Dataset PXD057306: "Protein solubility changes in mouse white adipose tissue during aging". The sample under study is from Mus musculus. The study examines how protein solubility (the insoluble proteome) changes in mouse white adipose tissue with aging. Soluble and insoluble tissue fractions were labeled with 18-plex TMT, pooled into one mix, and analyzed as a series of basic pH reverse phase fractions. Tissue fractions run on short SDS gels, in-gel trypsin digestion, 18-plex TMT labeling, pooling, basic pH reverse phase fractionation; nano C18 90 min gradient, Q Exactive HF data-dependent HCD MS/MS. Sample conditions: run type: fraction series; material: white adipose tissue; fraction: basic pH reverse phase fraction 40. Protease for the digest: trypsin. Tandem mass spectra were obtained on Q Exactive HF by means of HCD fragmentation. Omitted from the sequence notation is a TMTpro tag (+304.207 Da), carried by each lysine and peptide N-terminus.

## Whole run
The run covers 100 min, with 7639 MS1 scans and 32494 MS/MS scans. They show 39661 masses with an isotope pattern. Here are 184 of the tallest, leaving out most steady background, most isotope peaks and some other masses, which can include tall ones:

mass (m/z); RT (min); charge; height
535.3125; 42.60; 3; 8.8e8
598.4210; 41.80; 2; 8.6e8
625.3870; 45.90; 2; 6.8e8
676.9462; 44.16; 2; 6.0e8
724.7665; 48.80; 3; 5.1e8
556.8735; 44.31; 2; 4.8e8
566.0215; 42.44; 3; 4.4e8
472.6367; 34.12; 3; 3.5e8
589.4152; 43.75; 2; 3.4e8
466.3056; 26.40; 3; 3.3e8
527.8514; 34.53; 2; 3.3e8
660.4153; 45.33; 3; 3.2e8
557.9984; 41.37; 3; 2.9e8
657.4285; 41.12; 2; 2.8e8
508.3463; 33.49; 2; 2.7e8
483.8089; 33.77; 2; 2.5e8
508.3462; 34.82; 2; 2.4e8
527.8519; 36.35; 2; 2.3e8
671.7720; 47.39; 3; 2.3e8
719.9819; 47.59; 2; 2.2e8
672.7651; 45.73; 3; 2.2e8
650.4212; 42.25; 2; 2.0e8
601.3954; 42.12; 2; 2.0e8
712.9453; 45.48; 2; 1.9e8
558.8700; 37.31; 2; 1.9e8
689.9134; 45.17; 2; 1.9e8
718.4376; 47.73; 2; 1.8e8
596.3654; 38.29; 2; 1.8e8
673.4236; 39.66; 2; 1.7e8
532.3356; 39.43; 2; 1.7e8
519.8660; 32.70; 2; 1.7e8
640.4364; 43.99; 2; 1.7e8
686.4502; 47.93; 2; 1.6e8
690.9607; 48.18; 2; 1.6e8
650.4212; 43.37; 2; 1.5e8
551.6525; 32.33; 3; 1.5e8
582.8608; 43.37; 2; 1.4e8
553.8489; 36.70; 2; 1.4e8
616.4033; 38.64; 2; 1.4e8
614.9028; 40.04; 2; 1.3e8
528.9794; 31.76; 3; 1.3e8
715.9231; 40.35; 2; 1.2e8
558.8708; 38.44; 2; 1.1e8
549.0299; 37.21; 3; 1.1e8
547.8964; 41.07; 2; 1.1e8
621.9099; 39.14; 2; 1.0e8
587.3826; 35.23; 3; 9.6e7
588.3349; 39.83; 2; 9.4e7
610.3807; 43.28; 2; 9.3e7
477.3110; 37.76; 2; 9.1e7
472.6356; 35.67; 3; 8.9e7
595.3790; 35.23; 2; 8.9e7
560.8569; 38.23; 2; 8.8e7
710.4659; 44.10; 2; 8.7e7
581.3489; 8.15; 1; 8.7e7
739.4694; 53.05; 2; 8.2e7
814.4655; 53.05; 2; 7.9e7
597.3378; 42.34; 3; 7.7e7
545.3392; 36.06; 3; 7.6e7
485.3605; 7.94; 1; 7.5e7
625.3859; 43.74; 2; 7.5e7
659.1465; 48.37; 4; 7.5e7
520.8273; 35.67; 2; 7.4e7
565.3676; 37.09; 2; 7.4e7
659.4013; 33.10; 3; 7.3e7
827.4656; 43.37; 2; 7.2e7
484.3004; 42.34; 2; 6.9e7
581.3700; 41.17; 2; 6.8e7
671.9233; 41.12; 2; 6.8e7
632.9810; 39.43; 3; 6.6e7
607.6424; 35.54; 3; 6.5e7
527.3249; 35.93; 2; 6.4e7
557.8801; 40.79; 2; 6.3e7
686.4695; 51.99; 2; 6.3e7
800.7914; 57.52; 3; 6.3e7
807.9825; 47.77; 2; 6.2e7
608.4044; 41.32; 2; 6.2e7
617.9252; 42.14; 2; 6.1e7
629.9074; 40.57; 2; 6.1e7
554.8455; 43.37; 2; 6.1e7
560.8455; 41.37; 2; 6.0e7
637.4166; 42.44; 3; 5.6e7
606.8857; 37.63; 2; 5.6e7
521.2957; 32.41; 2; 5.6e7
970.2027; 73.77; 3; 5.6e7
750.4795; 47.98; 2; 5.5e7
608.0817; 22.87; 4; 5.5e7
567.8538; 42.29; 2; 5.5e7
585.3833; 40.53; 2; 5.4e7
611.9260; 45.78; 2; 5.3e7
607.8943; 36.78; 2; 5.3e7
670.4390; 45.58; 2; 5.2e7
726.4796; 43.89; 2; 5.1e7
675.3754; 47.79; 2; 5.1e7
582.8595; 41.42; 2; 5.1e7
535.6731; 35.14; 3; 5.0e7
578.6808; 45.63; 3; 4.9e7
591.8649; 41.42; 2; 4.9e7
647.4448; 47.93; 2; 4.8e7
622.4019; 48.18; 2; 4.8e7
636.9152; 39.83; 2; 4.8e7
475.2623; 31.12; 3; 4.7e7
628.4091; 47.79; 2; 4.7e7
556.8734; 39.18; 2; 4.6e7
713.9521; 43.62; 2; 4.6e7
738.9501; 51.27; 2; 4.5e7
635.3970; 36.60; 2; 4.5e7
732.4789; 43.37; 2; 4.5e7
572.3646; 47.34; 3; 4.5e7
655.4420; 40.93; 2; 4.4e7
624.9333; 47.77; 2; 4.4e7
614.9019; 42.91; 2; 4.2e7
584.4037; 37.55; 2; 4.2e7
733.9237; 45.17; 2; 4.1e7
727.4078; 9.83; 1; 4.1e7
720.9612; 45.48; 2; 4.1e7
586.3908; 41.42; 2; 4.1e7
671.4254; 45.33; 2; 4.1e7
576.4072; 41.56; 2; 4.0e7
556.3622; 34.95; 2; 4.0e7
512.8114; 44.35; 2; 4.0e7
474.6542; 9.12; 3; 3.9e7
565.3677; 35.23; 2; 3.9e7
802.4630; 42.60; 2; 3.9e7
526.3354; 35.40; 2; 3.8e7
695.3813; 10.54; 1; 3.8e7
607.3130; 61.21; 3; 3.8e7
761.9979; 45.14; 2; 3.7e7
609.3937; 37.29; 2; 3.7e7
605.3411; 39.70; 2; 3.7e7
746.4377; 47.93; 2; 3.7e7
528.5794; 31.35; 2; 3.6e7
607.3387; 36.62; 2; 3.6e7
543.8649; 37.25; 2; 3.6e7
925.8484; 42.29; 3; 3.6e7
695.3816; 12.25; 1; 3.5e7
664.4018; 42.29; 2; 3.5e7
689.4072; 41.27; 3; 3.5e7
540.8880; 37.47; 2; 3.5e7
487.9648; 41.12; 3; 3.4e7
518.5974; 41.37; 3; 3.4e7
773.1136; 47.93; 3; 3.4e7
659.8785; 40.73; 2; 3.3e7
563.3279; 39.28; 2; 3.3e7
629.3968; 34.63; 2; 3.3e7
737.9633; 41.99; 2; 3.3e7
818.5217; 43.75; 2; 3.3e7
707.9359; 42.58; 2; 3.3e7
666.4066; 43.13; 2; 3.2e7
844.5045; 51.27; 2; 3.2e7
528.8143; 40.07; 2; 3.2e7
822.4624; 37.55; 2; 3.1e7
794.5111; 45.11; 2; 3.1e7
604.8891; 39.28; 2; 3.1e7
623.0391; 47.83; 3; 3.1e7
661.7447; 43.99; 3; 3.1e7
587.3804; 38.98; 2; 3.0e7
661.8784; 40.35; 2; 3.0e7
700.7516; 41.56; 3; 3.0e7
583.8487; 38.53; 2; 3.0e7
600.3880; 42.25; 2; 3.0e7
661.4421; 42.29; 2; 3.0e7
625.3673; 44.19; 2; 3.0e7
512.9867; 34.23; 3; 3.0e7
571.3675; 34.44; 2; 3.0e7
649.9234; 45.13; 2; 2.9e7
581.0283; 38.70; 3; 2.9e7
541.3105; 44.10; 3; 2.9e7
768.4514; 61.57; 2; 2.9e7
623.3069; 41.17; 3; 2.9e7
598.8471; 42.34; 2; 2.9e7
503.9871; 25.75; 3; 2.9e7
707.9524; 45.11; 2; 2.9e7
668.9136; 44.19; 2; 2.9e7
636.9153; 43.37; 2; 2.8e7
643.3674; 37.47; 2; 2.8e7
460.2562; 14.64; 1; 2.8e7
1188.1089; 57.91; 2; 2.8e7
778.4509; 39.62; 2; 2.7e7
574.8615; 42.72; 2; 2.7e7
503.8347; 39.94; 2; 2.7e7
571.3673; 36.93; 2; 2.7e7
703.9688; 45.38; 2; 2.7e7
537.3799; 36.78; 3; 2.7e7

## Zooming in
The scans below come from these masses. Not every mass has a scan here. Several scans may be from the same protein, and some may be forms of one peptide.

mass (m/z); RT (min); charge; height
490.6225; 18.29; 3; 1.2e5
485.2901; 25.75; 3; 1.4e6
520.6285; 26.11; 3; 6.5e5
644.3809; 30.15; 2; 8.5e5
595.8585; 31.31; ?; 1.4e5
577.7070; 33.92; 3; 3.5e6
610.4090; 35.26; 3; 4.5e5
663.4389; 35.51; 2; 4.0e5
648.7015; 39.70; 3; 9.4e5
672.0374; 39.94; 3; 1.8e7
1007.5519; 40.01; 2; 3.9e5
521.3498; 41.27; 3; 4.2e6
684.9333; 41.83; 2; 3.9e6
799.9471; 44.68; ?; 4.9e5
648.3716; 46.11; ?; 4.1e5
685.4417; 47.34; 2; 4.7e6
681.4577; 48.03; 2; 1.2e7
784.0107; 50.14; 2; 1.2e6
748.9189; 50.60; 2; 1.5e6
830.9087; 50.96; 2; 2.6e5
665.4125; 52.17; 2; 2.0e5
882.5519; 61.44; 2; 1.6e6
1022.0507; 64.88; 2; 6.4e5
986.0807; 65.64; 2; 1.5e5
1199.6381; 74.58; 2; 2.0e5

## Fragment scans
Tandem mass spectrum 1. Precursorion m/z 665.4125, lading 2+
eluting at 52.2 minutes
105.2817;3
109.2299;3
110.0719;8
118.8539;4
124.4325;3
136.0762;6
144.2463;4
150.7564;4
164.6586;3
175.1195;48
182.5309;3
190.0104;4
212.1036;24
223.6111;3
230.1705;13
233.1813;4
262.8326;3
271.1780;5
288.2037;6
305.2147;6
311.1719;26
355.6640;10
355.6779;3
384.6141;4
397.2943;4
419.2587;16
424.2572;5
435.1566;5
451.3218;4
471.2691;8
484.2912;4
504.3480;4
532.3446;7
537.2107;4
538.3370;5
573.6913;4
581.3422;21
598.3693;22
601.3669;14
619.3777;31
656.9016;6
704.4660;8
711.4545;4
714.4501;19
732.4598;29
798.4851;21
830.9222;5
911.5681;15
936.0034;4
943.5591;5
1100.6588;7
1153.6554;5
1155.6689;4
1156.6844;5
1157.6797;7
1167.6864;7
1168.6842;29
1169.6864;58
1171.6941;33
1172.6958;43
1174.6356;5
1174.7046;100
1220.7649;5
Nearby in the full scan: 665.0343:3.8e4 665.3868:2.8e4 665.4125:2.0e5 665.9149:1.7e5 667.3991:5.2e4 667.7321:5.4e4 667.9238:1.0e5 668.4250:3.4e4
Top hit: NISIPNVLR 0.99
Peak labels: y_1 (175.1195) | b_3 (619.3777) | b_4 (732.4598) | internal PNV (311.1719) | y_5 (598.3693) | y_7 (798.4851) | y_5-NH3 (581.3422) | b_4-H2O (714.4501) | b_1 (419.2587) | y_8 (911.5681) | b_3-H2O (601.3669) | a_4 (704.4660) | b_2 (532.3446) | y_2 (288.2037) | cleaved tag (305.2147) | p-NH3^2 (656.9016) | internal IPNV (424.2572) | b_6 (943.5591) | y_2-NH3 (271.1780) | y_6 (711.4545) | a_2 (504.3480) | y_4-NH3 (484.2912)

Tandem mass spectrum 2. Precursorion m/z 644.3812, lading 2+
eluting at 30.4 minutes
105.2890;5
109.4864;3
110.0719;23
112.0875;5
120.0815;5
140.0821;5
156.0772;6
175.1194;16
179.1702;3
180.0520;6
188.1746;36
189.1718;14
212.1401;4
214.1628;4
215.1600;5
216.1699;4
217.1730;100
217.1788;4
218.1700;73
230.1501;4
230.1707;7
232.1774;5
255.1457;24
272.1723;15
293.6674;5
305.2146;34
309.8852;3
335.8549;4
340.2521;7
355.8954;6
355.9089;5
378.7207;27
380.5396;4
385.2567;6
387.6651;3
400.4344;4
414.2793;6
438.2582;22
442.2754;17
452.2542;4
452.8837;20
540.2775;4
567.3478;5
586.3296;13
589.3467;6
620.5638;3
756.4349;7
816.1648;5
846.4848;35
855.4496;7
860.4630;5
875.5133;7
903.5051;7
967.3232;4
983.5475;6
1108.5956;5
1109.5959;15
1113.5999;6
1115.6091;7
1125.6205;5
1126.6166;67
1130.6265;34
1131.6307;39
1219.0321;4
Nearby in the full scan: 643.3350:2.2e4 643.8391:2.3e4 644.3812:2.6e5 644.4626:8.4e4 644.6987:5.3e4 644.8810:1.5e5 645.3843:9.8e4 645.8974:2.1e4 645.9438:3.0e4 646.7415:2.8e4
Top hit: HGSLGFLPR 0.99
Peak labels: y_8 (846.4848) | cleaved tag (305.2146) | b_5^2 (378.7207) | y_2-NH3 (255.1457) | imm. H (110.0719) | b_1 (442.2754) | y_1 (175.1194) | y_2 (272.1723) | b_3 (586.3296) | b_6 (903.5051) | b_5 (756.4349) | a_6 (875.5133) | a_1 (414.2793) | y_5 (589.3467) | y_3 (385.2567) | imm. F (120.0815) | imm. R-NH3 (112.0875) | b_6^2 (452.2542)

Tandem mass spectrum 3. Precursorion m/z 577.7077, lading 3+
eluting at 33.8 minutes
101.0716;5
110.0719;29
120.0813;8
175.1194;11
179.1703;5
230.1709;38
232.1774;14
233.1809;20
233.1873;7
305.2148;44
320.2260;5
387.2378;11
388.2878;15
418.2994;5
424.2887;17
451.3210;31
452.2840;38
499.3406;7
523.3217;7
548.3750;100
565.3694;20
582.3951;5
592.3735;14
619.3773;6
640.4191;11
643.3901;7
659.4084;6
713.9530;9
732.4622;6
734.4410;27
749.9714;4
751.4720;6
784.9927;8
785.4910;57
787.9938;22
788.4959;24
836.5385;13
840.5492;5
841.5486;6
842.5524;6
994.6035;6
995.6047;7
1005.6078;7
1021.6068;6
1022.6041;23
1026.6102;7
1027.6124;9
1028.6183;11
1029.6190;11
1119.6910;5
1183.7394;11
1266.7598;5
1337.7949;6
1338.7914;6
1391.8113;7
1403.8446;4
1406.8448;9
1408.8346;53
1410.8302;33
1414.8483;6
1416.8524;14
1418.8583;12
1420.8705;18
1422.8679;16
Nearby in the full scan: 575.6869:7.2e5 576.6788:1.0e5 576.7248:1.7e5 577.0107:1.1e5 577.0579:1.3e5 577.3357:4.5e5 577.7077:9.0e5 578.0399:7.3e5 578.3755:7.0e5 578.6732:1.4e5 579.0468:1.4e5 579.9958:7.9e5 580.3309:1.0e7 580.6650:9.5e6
Top hit: FLKGEPK 0.99
Peak labels: y_2 (548.3750) | cleaved tag (305.2148) | b_1 (452.2840) | y_1 (451.3210) | y_4 (734.4410) | b_2 (565.3694) | a_1 (424.2887) | b_5^2 (592.3735) | y_6^2 (640.4191) | b_5 (1183.7394) | imm. F (120.0813) | b_3^2 (499.3406) | y_3-H2O (659.4084) | internal LKGE (732.4622) | internal KGE (619.3773)

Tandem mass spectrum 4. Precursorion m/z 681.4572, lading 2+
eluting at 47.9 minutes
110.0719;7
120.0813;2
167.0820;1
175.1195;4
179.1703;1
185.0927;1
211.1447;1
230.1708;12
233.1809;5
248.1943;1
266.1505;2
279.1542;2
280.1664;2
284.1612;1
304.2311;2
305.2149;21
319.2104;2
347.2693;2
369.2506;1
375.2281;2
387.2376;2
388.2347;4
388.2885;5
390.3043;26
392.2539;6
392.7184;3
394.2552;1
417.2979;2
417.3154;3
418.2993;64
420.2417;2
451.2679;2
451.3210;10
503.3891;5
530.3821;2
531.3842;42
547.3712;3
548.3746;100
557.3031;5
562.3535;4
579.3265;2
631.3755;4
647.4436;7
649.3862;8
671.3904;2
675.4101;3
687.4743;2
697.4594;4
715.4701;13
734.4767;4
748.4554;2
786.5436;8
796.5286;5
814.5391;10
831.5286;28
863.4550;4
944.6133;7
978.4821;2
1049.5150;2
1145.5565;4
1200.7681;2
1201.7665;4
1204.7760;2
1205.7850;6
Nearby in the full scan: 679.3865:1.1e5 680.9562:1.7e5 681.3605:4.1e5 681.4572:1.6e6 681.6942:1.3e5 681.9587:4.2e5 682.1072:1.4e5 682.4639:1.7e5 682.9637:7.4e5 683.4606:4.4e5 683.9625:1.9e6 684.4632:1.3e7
Top hit: ILPSVPK 0.99
Peak labels: y_2 (548.3746) | b_1 (418.2993) | b_2 (531.3842) | y_5 (831.5286) | a_1 (390.3043) | cleaved tag (305.2149) | b_4 (715.4701) | y_1 (451.3210) | b_5 (814.5391) | a_5 (786.5436) | y_6 (944.6133) | y_3 (647.4436) | b_5-H2O (796.5286) | a_2 (503.3891) | b_4-H2O (697.4594) | y_4 (734.4767) | internal PSV-H2O (266.1505) | a_4 (687.4743) | internal PS (185.0927) | internal PS-H2O (167.0820) | internal PSV (284.1612) | internal LP (211.1447)

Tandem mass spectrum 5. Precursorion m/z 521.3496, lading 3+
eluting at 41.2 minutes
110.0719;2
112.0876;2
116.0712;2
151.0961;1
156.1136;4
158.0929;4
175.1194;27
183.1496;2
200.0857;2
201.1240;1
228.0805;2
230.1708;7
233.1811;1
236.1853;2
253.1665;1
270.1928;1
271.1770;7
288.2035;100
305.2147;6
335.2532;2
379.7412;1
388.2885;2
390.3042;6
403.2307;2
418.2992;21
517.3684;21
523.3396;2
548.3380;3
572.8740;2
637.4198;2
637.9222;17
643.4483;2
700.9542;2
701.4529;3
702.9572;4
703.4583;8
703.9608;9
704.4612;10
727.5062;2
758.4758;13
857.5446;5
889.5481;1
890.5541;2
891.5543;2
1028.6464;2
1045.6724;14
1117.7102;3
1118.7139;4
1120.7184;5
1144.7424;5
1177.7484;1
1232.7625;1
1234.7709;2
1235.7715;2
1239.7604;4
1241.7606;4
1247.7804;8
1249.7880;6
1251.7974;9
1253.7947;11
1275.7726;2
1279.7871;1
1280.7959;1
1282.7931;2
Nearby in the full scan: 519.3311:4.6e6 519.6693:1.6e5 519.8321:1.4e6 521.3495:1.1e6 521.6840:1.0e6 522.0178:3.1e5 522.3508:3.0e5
Top hit: IVPIKDIR 0.99
Peak labels: y_2 (288.2035) | y_1 (175.1194) | b_1 (418.2992) | b_2 (517.3684) | b_6^2 (637.9222) | y_6 (1045.6724) | internal PIKD (758.4758) | y_2-NH3 (271.1770) | cleaved tag (305.2147) | a_1 (390.3042) | y_7 (1144.7424) | y_1-NH3 (158.0929) | internal KD (548.3380) | y_6^2 (523.3396) | y_7^2 (572.8740) | b_4 (727.5062) | imm. R-NH3 (112.0876) | internal PIK (643.4483) | y_3 (403.2307) | y_6-NH3 (1028.6464) | y_2-H2O (270.1928)

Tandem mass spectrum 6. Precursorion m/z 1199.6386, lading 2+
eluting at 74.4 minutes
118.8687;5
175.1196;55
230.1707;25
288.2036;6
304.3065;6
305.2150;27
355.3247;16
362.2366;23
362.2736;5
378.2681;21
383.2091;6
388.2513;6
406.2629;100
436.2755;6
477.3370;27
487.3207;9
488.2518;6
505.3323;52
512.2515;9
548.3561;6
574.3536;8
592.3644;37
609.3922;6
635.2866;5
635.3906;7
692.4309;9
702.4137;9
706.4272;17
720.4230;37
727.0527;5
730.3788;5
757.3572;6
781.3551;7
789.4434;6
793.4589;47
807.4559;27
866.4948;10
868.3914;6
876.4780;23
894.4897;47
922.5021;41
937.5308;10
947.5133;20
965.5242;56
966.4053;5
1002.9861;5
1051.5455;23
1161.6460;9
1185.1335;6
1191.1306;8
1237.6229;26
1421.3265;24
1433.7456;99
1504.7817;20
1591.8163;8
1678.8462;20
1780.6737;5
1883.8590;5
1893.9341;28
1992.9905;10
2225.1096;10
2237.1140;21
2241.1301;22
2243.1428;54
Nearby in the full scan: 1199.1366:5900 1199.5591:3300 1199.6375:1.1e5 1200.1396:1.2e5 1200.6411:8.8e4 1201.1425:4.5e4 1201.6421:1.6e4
Top hit: TVSQSSAPVWEESASFLIR 0.99
Peak labels: b_1 (406.2629) | y_12 (1433.7456) | b_7 (965.5242) | y_1 (175.1196) | b_2 (505.3323) | y_7 (793.4589) | b_6 (894.4897) | y_8 (922.5021) | b_3 (592.3644) | b_4 (720.4230) | y_17 (1893.9341) | b_5 (807.4559) | cleaved tag (305.2150) | a_2 (477.3370) | y_10 (1237.6229) | b_6-H2O (876.4780) | y_9 (1051.5455) | a_1 (378.2681) | y_13 (1504.7817) | y_15 (1678.8462) | b_7-H2O (947.5133) | y_6 (706.4272) | a_7 (937.5308) | y_18 (1992.9905) | a_6 (866.4948) | internal PVWE (512.2515) | b_2-H2O (487.3207) | b_4-H2O (702.4137) | a_4 (692.4309) | b_9 (1161.6460) | y_14 (1591.8163) | p-NH3^2 (1191.1306) | b_3-H2O (574.3536) | y_5 (635.3906) | y_4 (548.3561) | b_5-H2O (789.4434) | internal PVW (383.2091) | y_2 (288.2036)

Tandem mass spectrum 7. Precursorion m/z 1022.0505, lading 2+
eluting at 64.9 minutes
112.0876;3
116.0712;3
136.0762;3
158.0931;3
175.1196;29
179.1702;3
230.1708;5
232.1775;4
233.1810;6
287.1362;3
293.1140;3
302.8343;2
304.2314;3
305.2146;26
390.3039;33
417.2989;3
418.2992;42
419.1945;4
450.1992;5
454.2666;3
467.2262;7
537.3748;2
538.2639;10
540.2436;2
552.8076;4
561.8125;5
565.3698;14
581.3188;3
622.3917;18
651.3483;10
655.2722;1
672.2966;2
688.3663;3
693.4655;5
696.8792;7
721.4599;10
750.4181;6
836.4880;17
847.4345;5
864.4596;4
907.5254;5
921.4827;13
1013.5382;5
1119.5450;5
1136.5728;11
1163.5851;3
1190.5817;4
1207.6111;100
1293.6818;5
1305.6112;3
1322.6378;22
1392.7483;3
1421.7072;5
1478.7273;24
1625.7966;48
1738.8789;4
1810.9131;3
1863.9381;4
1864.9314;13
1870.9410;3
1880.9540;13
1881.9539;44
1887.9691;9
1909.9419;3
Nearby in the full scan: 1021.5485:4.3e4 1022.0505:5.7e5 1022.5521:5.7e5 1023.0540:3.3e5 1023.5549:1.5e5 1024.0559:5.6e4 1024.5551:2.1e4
Top hit: IFGVDANTGNVLAYER 0.99
Peak labels: y_11 (1207.6111) | y_15 (1625.7966) | b_1 (418.2992) | a_1 (390.3039) | y_1 (175.1196) | cleaved tag (305.2146) | y_14 (1478.7273) | y_12 (1322.6378) | b_3 (622.3917) | b_5 (836.4880) | b_2 (565.3698) | y_8 (921.4827) | y_10 (1136.5728) | y_5 (651.3483) | y_4 (538.2639) | b_4 (721.4599) | y_3 (467.2262) | y_6 (750.4181) | b_6 (907.5254) | y_13 (1421.7072) | a_4 (693.4655) | b_10 (1293.6818) | y_10-NH3 (1119.5450) | y_7-NH3 (847.4345) | y_3-NH3 (450.1992) | p-NH3^2 (1013.5382) | y_7 (864.4596) | internal FGVD (419.1945) | y_11-NH3 (1190.5817) | y_2-NH3 (287.1362) | y_1-NH3 (158.0931) | y_12-NH3 (1305.6112) | imm. Y (136.0762) | b_11 (1392.7483) | imm. R-NH3 (112.0876) | internal YE (293.1140) | a_2 (537.3748)

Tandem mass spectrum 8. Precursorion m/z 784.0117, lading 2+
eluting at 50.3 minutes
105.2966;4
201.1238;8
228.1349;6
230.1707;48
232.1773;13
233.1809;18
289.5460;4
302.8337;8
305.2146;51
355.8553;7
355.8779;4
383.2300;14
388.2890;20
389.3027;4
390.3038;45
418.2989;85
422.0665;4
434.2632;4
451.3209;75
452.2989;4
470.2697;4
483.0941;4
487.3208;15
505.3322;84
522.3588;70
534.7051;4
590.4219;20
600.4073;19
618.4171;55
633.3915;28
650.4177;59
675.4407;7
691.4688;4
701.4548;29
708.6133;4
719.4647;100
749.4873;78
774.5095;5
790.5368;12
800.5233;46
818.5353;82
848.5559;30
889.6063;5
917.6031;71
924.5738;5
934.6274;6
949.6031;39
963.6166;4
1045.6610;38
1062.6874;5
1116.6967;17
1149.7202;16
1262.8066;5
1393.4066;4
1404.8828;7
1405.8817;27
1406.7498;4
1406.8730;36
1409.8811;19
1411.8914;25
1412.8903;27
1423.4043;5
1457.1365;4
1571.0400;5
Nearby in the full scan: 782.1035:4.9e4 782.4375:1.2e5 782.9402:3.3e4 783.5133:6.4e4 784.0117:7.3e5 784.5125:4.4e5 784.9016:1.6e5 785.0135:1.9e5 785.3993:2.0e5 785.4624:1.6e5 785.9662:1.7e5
Top hit: LSITVVQAK 0.99
Peak labels: b_4 (719.4647) | b_1 (418.2989) | b_2 (505.3322) | b_5 (818.5353) | y_4 (749.4873) | y_1 (451.3209) | b_6 (917.6031) | y_2 (522.3588) | y_3 (650.4177) | b_3 (618.4171) | cleaved tag (305.2146) | b_5-H2O (800.5233) | a_1 (390.3038) | y_6 (949.6031) | b_7 (1045.6610) | y_5 (848.5559) | b_4-H2O (701.4548) | y_3-NH3 (633.3915) | a_3 (590.4219) | b_3-H2O (600.4073) | b_8 (1116.6967) | y_8 (1149.7202) | b_2-H2O (487.3208) | a_5 (790.5368) | internal SI (201.1238) | internal VQ (228.1349) | y_7 (1062.6874) | a_6 (889.6063) | a_4 (691.4688)

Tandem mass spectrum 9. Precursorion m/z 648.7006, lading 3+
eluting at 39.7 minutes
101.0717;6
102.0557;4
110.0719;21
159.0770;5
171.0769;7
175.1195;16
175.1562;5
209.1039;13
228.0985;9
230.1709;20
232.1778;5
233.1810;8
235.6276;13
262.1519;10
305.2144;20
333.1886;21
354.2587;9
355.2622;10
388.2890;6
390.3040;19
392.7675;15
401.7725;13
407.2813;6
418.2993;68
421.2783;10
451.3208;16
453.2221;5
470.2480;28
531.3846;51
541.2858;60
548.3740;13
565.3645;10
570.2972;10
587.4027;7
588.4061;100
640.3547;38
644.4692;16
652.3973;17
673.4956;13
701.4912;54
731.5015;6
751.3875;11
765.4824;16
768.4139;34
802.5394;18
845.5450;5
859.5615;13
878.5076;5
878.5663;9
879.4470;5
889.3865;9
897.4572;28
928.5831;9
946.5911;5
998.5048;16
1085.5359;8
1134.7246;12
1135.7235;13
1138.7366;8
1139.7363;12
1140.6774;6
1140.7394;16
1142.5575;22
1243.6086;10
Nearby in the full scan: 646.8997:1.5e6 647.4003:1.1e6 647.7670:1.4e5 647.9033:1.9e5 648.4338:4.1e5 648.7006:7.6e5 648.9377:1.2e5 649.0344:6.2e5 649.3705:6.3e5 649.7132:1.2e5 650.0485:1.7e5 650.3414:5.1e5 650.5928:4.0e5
Top hit: LLGLTGSTEQVAHASR 0.99
Peak labels: b_3 (588.4061) | b_1 (418.2993) | y_5 (541.2858) | b_4 (701.4912) | b_2 (531.3846) | y_6 (640.3547) | y_7 (768.4139) | y_8 (897.4572) | y_4 (470.2480) | y_11 (1142.5575) | y_3 (333.1886) | imm. H (110.0719) | cleaved tag (305.2144) | a_1 (390.3040) | b_5 (802.5394) | y_1 (175.1195) | y_9 (998.5048) | a_4 (673.4956) | y_4^2 (235.6276) | internal AH (209.1039) | b_6 (859.5615) | y_7-NH3 (751.3875) | y_12 (1243.6086) | y_2 (262.1519) | b_7-H2O (928.5831) | y_10 (1085.5359) | imm. Q (101.0717) | internal TG (159.0770) | b_7 (946.5911) | y_8-H2O (879.4470) | y_4-NH3 (453.2221) | imm. E (102.0557)

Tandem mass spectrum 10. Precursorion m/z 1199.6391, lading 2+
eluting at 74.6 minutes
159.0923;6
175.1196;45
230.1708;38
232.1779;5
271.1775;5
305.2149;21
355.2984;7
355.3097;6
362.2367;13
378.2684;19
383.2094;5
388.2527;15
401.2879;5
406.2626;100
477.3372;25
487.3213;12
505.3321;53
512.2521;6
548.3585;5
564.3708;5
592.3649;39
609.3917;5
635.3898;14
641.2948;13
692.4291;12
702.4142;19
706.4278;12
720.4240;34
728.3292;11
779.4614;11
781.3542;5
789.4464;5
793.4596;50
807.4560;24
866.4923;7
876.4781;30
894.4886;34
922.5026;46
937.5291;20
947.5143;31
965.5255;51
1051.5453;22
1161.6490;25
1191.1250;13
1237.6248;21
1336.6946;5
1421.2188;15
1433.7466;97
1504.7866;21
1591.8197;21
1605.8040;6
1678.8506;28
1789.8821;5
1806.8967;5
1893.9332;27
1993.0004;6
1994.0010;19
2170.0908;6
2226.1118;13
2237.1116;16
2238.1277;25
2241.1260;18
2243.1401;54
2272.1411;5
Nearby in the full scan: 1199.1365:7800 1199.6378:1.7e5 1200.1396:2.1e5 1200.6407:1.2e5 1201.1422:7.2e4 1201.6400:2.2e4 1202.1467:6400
The same precursor as scan 6 and at about the same time. Shared peaks include that scan's y_9, y_10, y_12, y_13, y_14, y_15, y_17 and y_18.
Top hit: TVSQSSAPVWEESASFLIR 0.99
Peak labels: b_1 (406.2626) | y_12 (1433.7466) | b_2 (505.3321) | b_7 (965.5255) | y_7 (793.4596) | y_8 (922.5026) | y_1 (175.1196) | b_3 (592.3649) | b_4 (720.4240) | b_6 (894.4886) | b_7-H2O (947.5143) | b_6-H2O (876.4781) | y_15 (1678.8506) | y_17 (1893.9332) | b_9 (1161.6490) | a_2 (477.3372) | b_5 (807.4560) | y_9 (1051.5453) | y_10 (1237.6248) | y_14 (1591.8197) | cleaved tag (305.2149) | y_13 (1504.7866) | a_7 (937.5291) | a_1 (378.2684) | b_4-H2O (702.4142) | y_5 (635.3898) | p-NH3^2 (1191.1250) | internal PVWEE (641.2948) | b_2-H2O (487.3213) | y_6 (706.4278) | a_4 (692.4291) | a_5 (779.4614) | internal PVWEES (728.3292) | a_6 (866.4923) | y_18 (1993.0004) | imm. W (159.0923) | b_12 (1605.8040) | internal PVWE (512.2521) | a_3 (564.3708) | y_4 (548.3585) | b_5-H2O (789.4464) | y_2-NH3 (271.1775) | y_16-NH3 (1789.8821) | y_11 (1336.6946) | internal PVW (383.2094) | y_16 (1806.8967) | y_3 (401.2879)

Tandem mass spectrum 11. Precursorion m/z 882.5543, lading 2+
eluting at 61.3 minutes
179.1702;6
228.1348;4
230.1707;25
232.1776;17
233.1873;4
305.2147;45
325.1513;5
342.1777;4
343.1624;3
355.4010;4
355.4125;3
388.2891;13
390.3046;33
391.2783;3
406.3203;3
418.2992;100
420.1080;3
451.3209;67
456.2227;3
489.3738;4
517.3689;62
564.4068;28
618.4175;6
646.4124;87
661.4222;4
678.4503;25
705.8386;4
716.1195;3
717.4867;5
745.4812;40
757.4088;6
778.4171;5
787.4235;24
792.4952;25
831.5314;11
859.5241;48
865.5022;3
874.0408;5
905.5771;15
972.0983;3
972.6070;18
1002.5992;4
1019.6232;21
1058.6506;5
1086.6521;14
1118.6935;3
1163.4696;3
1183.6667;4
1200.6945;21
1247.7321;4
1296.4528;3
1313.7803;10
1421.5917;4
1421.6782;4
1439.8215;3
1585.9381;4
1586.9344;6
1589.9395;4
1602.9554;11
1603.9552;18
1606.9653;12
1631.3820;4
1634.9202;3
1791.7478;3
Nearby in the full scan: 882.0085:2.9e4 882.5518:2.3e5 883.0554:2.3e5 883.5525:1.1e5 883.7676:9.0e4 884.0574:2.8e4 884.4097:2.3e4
Top hit: LVEVNLNNIK 0.99
Peak labels: b_1 (418.2992) | b_3 (646.4124) | y_1 (451.3209) | b_2 (517.3689) | b_5 (859.5241) | cleaved tag (305.2147) | b_4 (745.4812) | a_1 (390.3046) | y_2 (564.4068) | y_3 (678.4503) | y_4 (792.4952) | y_6 (1019.6232) | b_8 (1200.6945) | b_6 (972.6070) | y_5 (905.5771) | b_7 (1086.6521) | a_5 (831.5314) | b_9 (1313.7803) | a_3 (618.4175) | a_4 (717.4867) | internal EVN-H2O (325.1513) | a_7 (1058.6506) | p-NH3^2 (874.0408) | internal NLN (342.1777) | b_8-NH3 (1183.6667) | internal NL (228.1348) | y_8 (1247.7321) | y_3-NH3 (661.4222) | y_6-NH3 (1002.5992) | a_2 (489.3738) | y_7 (1118.6935) | internal NLNN (456.2227) | internal EVN (343.1624)

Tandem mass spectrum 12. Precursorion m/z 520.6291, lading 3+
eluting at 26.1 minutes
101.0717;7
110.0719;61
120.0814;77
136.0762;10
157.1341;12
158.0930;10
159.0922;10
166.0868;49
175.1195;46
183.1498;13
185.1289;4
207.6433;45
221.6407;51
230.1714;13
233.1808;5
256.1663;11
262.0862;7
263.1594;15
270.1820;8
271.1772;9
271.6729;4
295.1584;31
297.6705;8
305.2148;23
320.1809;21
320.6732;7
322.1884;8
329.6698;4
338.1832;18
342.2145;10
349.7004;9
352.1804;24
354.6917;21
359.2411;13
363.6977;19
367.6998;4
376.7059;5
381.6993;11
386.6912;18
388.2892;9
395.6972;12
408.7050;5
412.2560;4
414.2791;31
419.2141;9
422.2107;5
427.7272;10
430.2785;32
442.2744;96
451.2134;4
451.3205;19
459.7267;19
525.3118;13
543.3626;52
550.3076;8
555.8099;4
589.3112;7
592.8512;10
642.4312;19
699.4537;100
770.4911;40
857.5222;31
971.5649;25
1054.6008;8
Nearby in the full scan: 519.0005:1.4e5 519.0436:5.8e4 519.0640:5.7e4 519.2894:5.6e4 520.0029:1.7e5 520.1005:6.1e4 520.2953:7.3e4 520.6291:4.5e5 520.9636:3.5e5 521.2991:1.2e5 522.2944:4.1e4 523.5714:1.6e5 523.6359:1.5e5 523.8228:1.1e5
Top hit: HM(+15.99)NSAGVLAALR 0.99
Peak labels: y_7 (699.4537) | b_1 (442.2744) | imm. H (110.0719) | y_5 (543.3626) | b_1^2 (221.6407) | y_1 (175.1195) | y_8 (770.4911) | y_4 (430.2785) | y_9 (857.5222) | a_1 (414.2791) | b_2^2 (295.1584) | y_10 (971.5649) | b_3^2 (352.1804) | cleaved tag (305.2148) | y_6 (642.4312) | b_6^2 (459.7267) | b_4-H2O^2 (386.6912) | b_2-CH4SO (525.3118) | y_3 (359.2411) | b_4^2 (395.6972) | internal LA-CO (157.1341) | internal LAA (256.1663) | y_3-NH3 (342.2145) | y_1-NH3 (158.0930) | y_2-NH3 (271.1772) | y_11-CH4SO (1054.6008) | internal GVL (270.1820) | internal M(+15.99)N (262.0862) | b_2 (589.3112) | b_5-H2O^2 (422.2107) | b_6-NH3^2 (451.2134) | internal LA (185.1289)

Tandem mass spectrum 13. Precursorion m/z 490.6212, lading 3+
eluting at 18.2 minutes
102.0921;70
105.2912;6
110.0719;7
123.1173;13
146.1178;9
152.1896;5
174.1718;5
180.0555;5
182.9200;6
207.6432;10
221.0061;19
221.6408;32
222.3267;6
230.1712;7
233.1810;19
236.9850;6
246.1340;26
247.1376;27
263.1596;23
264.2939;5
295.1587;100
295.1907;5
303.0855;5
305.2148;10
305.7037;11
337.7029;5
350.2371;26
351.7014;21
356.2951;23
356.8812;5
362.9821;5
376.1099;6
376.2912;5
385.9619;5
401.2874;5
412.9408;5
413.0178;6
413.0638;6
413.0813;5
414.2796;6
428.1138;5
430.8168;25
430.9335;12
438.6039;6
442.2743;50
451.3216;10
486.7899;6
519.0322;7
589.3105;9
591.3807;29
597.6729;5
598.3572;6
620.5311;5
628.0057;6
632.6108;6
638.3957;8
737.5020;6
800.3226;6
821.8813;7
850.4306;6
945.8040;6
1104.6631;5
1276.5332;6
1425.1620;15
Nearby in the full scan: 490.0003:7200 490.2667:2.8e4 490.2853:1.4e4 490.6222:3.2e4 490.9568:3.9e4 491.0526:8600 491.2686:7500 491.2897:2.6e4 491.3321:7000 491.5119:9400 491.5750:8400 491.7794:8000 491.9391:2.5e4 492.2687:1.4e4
Top hit: HM(+15.99)LIGM(+15.99)K 0.90
Peak labels: b_2^2 (295.1587) | b_1 (442.2743) | b_1^2 (221.6408) | y_3-CH4SO (591.3807) | b_3^2 (351.7014) | cleaved tag (305.2148) | y_1 (451.3216) | b_2 (589.3105) | b_3-CH4SO (638.3957) | imm. H (110.0719) | y_2 (598.3572) | a_1 (414.2796)

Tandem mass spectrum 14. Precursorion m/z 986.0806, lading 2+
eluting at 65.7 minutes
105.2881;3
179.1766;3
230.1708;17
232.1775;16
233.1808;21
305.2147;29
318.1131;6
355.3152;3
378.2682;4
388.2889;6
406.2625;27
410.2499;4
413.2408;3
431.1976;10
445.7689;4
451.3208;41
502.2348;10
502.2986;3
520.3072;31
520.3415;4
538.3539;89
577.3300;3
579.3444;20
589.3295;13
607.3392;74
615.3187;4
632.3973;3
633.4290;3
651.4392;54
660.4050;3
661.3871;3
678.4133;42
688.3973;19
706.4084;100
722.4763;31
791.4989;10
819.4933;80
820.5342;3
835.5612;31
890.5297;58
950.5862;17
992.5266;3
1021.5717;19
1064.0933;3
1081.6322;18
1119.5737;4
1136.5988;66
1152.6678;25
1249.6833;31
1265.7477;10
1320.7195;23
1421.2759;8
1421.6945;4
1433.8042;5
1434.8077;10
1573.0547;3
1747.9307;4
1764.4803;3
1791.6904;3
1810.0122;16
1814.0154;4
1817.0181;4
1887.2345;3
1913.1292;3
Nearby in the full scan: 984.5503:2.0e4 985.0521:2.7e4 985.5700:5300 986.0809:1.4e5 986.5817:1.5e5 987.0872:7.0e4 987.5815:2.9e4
Top hit: TNSVIAMDLAISK 0.99
Peak labels: b_4 (706.4084) | y_2 (538.3539) | b_5 (819.4933) | b_3 (607.3392) | b_8 (1136.5988) | b_6 (890.5297) | y_3 (651.4392) | a_4 (678.4133) | y_1 (451.3208) | b_9 (1249.6833) | y_5 (835.5612) | y_4 (722.4763) | b_2 (520.3072) | cleaved tag (305.2147) | b_1 (406.2625) | y_8 (1152.6678) | b_10 (1320.7195) | a_3 (579.3444) | b_7 (1021.5717) | b_4-H2O (688.3973) | y_7 (1081.6322) | y_6 (950.5862) | b_3-H2O (589.3295) | internal IAMD (431.1976) | a_5 (791.4989) | y_9 (1265.7477) | internal AMD (318.1131) | b_11 (1433.8042) | b_8-NH3 (1119.5737) | a_1 (378.2682) | y_2-H2O (520.3415) | y_3-H2O (633.4290) | b_2-H2O (502.2986) | internal DLAI (413.2408)

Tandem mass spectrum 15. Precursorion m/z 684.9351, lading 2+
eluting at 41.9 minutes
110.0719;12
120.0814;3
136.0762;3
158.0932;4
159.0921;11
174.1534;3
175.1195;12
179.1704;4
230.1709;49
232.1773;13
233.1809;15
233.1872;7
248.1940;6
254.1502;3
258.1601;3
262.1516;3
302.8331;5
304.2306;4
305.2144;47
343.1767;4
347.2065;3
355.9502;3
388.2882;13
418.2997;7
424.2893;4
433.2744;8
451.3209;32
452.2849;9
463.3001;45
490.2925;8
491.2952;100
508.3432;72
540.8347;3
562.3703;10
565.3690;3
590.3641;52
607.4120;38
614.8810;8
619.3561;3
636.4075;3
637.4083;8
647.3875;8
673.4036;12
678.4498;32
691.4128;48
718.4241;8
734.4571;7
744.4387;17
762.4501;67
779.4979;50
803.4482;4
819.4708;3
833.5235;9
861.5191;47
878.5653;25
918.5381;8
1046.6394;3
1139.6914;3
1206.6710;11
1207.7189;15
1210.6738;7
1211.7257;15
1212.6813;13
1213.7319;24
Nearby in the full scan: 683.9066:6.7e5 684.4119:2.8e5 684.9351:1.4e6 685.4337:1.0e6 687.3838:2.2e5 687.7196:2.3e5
Top hit: WVTAVGK 0.90
Peak labels: b_1 (491.2952) | y_2 (508.3432) | b_4 (762.4501) | b_2 (590.3641) | y_5 (779.4979) | b_3 (691.4128) | b_5 (861.5191) | cleaved tag (305.2144) | a_1 (463.3001) | y_3 (607.4120) | y_4 (678.4498) | y_1 (451.3209) | y_6 (878.5653) | b_4-H2O (744.4387) | b_3-H2O (673.4036) | imm. W (159.0921) | a_2 (562.3703) | a_5 (833.5235) | b_6 (918.5381) | a_4 (734.4571)

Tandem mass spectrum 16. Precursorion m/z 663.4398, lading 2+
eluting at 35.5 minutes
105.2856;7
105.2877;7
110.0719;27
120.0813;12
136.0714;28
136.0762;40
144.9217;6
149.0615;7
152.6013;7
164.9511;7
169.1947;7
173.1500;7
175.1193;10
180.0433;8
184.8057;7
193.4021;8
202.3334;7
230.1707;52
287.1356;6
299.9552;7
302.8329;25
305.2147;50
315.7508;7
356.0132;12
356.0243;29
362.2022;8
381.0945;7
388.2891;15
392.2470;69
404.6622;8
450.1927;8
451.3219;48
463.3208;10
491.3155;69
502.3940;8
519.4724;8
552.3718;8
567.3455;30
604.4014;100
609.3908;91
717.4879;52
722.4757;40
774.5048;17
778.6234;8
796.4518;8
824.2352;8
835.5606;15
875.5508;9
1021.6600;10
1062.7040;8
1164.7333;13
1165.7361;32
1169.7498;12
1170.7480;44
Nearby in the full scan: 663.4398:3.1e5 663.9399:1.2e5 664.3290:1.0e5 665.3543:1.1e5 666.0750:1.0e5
Top hit: SVLIGTK 0.50 or SVLLGTK 0.50
I/L variants: identical fragment masses.
Peak labels under the best match: b_3 (604.4014) | y_3 (609.3908) | b_1 (392.2470) | b_2 (491.3155) | b_4 (717.4879) | cleaved tag (305.2147) | y_1 (451.3219) | y_4 (722.4757) | b_5 (774.5048) | y_5 (835.5606) | a_2 (463.3208) | b_6 (875.5508) | y_2 (552.3718)

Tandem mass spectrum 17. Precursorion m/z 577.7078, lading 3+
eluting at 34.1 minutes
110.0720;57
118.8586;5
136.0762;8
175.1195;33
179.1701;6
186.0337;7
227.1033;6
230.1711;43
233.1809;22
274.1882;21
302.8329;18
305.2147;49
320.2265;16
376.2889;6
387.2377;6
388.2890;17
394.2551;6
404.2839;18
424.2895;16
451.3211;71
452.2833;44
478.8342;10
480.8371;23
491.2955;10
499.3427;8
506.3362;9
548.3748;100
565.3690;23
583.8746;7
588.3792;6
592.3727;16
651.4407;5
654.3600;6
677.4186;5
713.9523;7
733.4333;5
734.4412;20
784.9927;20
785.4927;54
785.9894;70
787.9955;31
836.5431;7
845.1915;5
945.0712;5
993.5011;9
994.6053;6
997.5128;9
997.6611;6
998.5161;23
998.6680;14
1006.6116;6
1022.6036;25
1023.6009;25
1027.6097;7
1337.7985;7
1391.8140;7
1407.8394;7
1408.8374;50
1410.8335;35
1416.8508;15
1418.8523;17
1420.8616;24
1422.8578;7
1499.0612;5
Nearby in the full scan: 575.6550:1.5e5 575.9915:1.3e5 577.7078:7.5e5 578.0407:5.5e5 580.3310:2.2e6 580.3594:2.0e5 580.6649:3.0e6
Same precursor as scan 3 and at about the same time. The peaks in common include that scan's b_1, b_2, b_3^2, b_5^2, y_1, y_2 and y_4.
Top hit: FLKGEPK 0.99
Peak labels: y_2 (548.3748) | y_1 (451.3211) | cleaved tag (305.2147) | b_1 (452.2833) | b_2 (565.3690) | y_4 (734.4412) | b_5^2 (592.3727) | a_1 (424.2895) | b_3^2 (499.3427) | y_5^2 (583.8746) | y_3 (677.4186)

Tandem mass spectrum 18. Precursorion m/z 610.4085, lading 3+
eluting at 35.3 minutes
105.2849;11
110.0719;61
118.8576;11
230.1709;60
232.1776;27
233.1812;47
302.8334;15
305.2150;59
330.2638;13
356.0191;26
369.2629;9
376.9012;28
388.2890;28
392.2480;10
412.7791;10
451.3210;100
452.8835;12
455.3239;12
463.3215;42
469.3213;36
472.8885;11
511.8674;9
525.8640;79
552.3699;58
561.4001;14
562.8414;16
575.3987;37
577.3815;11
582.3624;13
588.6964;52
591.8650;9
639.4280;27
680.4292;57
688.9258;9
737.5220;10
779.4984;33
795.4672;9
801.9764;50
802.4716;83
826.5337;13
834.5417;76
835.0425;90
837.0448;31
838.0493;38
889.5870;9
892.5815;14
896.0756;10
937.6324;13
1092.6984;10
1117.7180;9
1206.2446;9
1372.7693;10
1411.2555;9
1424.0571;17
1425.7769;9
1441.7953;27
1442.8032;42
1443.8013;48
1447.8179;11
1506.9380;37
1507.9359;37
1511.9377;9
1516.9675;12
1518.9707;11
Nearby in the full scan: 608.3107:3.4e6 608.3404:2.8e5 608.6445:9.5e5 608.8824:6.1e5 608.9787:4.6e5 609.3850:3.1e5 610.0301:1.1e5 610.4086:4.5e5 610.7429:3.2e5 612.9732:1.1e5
Top hit: KSLLVQTK 0.99
Peak labels: y_1 (451.3210) | b_4^2 (525.8640) | cleaved tag (305.2150) | y_2 (552.3699) | y_3 (680.4292) | b_5^2 (575.3987) | b_3^2 (469.3213) | y_4 (779.4984) | b_6^2 (639.4280) | y_5 (892.5815) | b_3 (937.6324) | b_2^2 (412.7791) | b_1 (737.5220) | y_7 (1092.6984) | b_1^2 (369.2629)

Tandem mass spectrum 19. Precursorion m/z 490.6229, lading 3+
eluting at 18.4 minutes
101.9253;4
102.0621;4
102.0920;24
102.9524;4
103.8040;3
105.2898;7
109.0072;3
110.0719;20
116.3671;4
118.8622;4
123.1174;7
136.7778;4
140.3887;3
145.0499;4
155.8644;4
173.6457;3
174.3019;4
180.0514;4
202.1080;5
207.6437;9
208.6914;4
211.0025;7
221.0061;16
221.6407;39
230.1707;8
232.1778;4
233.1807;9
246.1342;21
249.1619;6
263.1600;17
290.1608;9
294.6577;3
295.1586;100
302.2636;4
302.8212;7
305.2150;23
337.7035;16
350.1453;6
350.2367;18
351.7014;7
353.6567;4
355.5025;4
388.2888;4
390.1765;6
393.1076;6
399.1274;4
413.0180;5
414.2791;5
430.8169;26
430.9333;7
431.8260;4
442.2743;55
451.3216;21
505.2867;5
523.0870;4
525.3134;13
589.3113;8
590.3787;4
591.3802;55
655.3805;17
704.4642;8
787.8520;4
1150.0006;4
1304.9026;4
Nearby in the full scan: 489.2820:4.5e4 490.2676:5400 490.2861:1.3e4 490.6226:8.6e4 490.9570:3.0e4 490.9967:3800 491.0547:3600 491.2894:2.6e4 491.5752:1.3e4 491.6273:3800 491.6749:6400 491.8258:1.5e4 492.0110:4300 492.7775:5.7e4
Same precursor as scan 13 and at about the same time. Recurring here: scan 13's b_1, b_1^2, b_2, b_2^2, b_3^2 and y_1.
Top hit: HM(+15.99)LIGM(+15.99)K 0.95
Peak labels: b_2^2 (295.1586) | y_3-CH4SO (591.3802) | b_1 (442.2743) | b_1^2 (221.6407) | cleaved tag (305.2150) | y_1 (451.3216) | imm. H (110.0719) | y_3 (655.3805) | b_2-CH4SO (525.3134) | y_4-CH4SO (704.4642) | b_2 (589.3113) | b_3^2 (351.7014) | a_1 (414.2791)

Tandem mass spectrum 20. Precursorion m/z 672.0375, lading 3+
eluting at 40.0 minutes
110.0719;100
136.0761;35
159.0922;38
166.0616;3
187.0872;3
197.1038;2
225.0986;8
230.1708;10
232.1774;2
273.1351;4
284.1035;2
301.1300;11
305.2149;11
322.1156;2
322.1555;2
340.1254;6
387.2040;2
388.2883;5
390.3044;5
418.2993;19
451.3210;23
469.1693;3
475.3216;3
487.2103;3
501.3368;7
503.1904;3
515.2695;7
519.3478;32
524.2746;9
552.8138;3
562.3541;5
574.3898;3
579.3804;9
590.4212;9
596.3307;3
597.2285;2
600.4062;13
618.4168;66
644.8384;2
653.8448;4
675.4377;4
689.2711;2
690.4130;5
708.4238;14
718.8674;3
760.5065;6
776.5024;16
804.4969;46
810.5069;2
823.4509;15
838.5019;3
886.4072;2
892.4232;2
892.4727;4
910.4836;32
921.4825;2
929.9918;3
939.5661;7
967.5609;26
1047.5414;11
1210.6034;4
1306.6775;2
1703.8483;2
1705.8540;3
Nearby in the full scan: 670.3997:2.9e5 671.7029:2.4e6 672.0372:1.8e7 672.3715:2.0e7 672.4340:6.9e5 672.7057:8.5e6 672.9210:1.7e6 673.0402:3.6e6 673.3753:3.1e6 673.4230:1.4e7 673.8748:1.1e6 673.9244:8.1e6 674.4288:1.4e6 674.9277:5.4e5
Top hit: LTVWYHSDEQK 0.99
Peak labels: imm. H (110.0719) | b_3 (618.4168) | b_4 (804.4969) | imm. W (159.0922) | imm. Y (136.0761) | y_5 (910.4836) | b_2 (519.3478) | b_5 (967.5609) | y_1 (451.3210) | b_1 (418.2993) | a_4 (776.5024) | y_4 (823.4509) | y_3 (708.4238) | b_3-H2O (600.4062) | cleaved tag (305.2149) | y_6 (1047.5414) | internal YH (301.1300) | a_3 (590.4212) | y_2 (579.3804) | y_6^2 (524.2746) | internal HS (225.0986) | y_6-H2O^2 (515.2695) | b_2-H2O (501.3368) | a_5 (939.5661) | internal HSD (340.1254) | a_1 (390.3044) | y_3-H2O (690.4130) | y_2-NH3 (562.3541) | internal YH-CO (273.1351) | y_7 (1210.6034) | b_8^2 (653.8448) | y_5-H2O (892.4727) | internal HSDE (469.1693) | b_6^2 (552.8138) | internal WYH (487.2103) | internal YHSD (503.1904) | b_7^2 (596.3307) | b_8-H2O^2 (644.8384) | internal HSD-H2O (322.1156) | internal HS-CO (197.1038) | internal TVW (387.2040) | b_8 (1306.6775)

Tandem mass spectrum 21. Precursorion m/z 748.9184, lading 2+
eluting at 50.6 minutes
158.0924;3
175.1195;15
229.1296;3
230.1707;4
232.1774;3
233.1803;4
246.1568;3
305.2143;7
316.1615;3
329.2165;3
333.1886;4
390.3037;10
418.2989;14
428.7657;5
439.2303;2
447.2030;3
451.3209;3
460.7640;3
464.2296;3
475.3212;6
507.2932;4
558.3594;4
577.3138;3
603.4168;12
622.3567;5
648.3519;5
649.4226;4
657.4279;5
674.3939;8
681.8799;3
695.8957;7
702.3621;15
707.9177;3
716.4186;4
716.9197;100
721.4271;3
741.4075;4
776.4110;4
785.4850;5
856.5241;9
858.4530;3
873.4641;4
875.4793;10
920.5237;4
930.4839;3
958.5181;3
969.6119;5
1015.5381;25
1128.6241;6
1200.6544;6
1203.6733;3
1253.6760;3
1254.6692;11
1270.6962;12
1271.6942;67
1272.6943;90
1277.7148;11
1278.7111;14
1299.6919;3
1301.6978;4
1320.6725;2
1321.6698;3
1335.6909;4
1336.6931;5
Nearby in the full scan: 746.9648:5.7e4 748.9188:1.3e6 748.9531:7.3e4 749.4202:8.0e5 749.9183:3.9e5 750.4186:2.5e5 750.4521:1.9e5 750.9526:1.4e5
Top hit: LGM(+15.99)VQAIMSAR 0.99
Peak labels: p-CH4SO^2 (716.9197) | y_10-CH4SO (1015.5381) | y_1 (175.1195) | b_1 (418.2989) | a_1 (390.3037) | y_8 (875.4793) | b_6-CH4SO (856.5241) | cleaved tag (305.2143) | b_2 (475.3212) | b_7-CH4SO (969.6119) | b_3 (622.3567) | b_5-CH4SO (785.4850) | y_6 (648.3519) | b_4-CH4SO (657.4279) | y_7 (776.4110) | b_3-CH4SO (558.3594) | y_3 (333.1886) | b_6 (920.5237) | y_9-CH4SO (958.5181) | y_2 (246.1568) | y_3-NH3 (316.1615) | y_4-NH3 (447.2030) | y_4 (464.2296) | y_5 (577.3138) | y_8-NH3 (858.4530) | y_2-NH3 (229.1296) | b_4 (721.4271) | y_1-NH3 (158.0924)

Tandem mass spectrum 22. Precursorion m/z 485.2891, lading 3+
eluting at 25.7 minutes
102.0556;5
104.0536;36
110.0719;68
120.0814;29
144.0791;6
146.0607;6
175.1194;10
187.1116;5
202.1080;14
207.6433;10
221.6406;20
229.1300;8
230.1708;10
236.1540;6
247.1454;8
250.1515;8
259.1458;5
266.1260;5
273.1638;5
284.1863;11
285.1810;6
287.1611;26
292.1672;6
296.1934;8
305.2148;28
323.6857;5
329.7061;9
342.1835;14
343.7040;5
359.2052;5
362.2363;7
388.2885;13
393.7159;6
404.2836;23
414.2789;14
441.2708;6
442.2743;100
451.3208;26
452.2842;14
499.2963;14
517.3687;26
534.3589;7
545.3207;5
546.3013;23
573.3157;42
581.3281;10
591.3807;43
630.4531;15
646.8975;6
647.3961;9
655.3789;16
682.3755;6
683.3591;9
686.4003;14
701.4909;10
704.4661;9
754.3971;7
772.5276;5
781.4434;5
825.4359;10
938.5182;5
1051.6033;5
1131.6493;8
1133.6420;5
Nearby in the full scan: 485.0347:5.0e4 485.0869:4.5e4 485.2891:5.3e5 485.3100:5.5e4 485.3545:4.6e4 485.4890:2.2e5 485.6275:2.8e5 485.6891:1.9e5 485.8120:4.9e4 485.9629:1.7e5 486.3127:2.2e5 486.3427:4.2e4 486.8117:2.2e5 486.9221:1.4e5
Compared with scan 13, this peptide measures about 16.00 Da lighter. Recurring here: scan 13's b_1, b_1^2 and y_1. Moved by the same mass, divided by the ion's charge: that scan's b_2 to 573.3157, b_2^2 to 287.1611, b_3^2 to 343.7040.
Top hit: HMLIGM(+15.99)K 0.85
Peak labels: b_1 (442.2743) | imm. H (110.0719) | y_3-CH4SO (591.3807) | b_2 (573.3157) | imm. M (104.0536) | cleaved tag (305.2148) | y_1 (451.3208) | b_2^2 (287.1611) | b_1^2 (221.6406) | y_3 (655.3789) | a_1 (414.2789) | b_3 (686.4003) | y_2-NH3 (581.3281) | y_4-CH4SO (704.4661) | y_2-CH4SO (534.3589) | b_3^2 (343.7040) | a_2 (545.3207)
Apparently also in the isolation window: VLIAAHGNSLR, 3+, precursor 485.63. Ions: y_1 (175.1194) | b_2 (517.3687) | y_5 (546.3013) | b_3 (630.4531) | y_6 (683.3591) | b_4 (701.4909) | y_7 (754.3971) | b_5 (772.5276) | y_8 (825.4359) | y_9 (938.5182) | y_10 (1051.6033)

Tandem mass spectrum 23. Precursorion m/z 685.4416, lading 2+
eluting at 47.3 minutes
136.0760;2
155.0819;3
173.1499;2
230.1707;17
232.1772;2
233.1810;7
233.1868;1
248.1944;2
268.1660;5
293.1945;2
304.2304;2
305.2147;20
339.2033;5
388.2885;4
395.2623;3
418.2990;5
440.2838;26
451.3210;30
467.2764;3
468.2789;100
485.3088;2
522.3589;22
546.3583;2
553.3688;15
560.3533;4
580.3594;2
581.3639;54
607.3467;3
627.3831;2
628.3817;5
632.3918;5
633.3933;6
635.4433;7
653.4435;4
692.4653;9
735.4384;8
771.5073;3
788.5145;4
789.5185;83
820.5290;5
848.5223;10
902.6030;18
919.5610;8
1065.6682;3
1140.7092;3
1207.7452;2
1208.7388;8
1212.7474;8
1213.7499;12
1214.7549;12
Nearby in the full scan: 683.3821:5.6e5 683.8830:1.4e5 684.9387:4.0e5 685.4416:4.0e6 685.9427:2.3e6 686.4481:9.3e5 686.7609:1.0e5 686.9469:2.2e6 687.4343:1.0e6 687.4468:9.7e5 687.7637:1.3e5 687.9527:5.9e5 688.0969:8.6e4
Top hit: YLPGLAK 0.99
Peak labels: b_1 (468.2789) | y_5 (789.5185) | b_2 (581.3639) | y_1 (451.3210) | a_1 (440.2838) | y_2 (522.3589) | cleaved tag (305.2147) | y_6 (902.6030) | a_2 (553.3688) | b_5 (848.5223) | y_4 (692.4653) | b_4 (735.4384) | b_6 (919.5610) | y_3 (635.4433) | internal PGLA (339.2033) | internal LPG (268.1660) | a_5 (820.5290) | internal PG (155.0819) | y_5^2 (395.2623) | imm. Y (136.0760)

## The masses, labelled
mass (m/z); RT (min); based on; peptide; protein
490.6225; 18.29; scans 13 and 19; HM(+15.99)LIGM(+15.99)K; Plin4
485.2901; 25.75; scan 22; HMLIGM(+15.99)K; Plin4
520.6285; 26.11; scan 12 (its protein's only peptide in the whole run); HM(+15.99)NSAGVLAALR; Bpnt1 (rests on one peptide)
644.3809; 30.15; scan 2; HGSLGFLPR; Rpl3
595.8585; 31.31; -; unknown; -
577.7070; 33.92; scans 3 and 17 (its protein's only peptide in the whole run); FLKGEPK; Ms4a4d (rests on one peptide)
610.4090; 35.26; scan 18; KSLLVQTK; Rpl3
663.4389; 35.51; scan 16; SVLIGTK (I or L uncertain); Plin4
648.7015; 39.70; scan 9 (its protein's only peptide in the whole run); LLGLTGSTEQVAHASR; Sco2 (rests on one peptide)
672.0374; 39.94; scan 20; LTVWYHSDEQK; Esyt1
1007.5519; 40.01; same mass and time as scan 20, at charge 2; LTVWYHSDEQK; Esyt1
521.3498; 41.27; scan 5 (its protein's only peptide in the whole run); IVPIKDIR; Ide (rests on one peptide)
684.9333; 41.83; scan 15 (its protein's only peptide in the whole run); WVTAVGK; Ptges2 (rests on one peptide)
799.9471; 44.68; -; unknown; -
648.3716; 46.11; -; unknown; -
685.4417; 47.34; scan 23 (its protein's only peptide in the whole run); YLPGLAK; Gcdh (rests on one peptide)
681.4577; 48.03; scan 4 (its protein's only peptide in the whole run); ILPSVPK; Ptgs1 (rests on one peptide)
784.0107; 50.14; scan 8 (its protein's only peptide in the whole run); LSITVVQAK; Tollip (rests on one peptide)
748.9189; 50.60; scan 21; LGM(+15.99)VQAIMSAR; Lamb2
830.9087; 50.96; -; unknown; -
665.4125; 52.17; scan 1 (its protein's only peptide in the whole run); NISIPNVLR; Napepld (rests on one peptide)
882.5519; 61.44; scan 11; LVEVNLNNIK; Tmod3
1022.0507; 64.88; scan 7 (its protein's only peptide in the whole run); IFGVDANTGNVLAYER; Cdh5 (rests on one peptide)
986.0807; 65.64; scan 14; TNSVIAMDLAISK; Nid1
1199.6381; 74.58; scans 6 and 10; TVSQSSAPVWEESASFLIR; Esyt1

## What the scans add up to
- Scans 2 and 18: 2 peptides of Large ribosomal subunit protein uL3 (Rpl3, P27659). These scans cover residues 11-19 and 349-356 of its 403 residues.
- Scans 6, 10 and 20: 2 peptides of Extended synaptotagmin-1 (Esyt1, Q3U7R1). These scans cover residues 823-841 and 965-975 of its 1092 residues.
- Scans 13, 16, 19 and 22: 2 peptides of Perilipin-4 (Plin4, O88492). These scans cover residues 323-329 and 1038-1044 of its 1403 residues.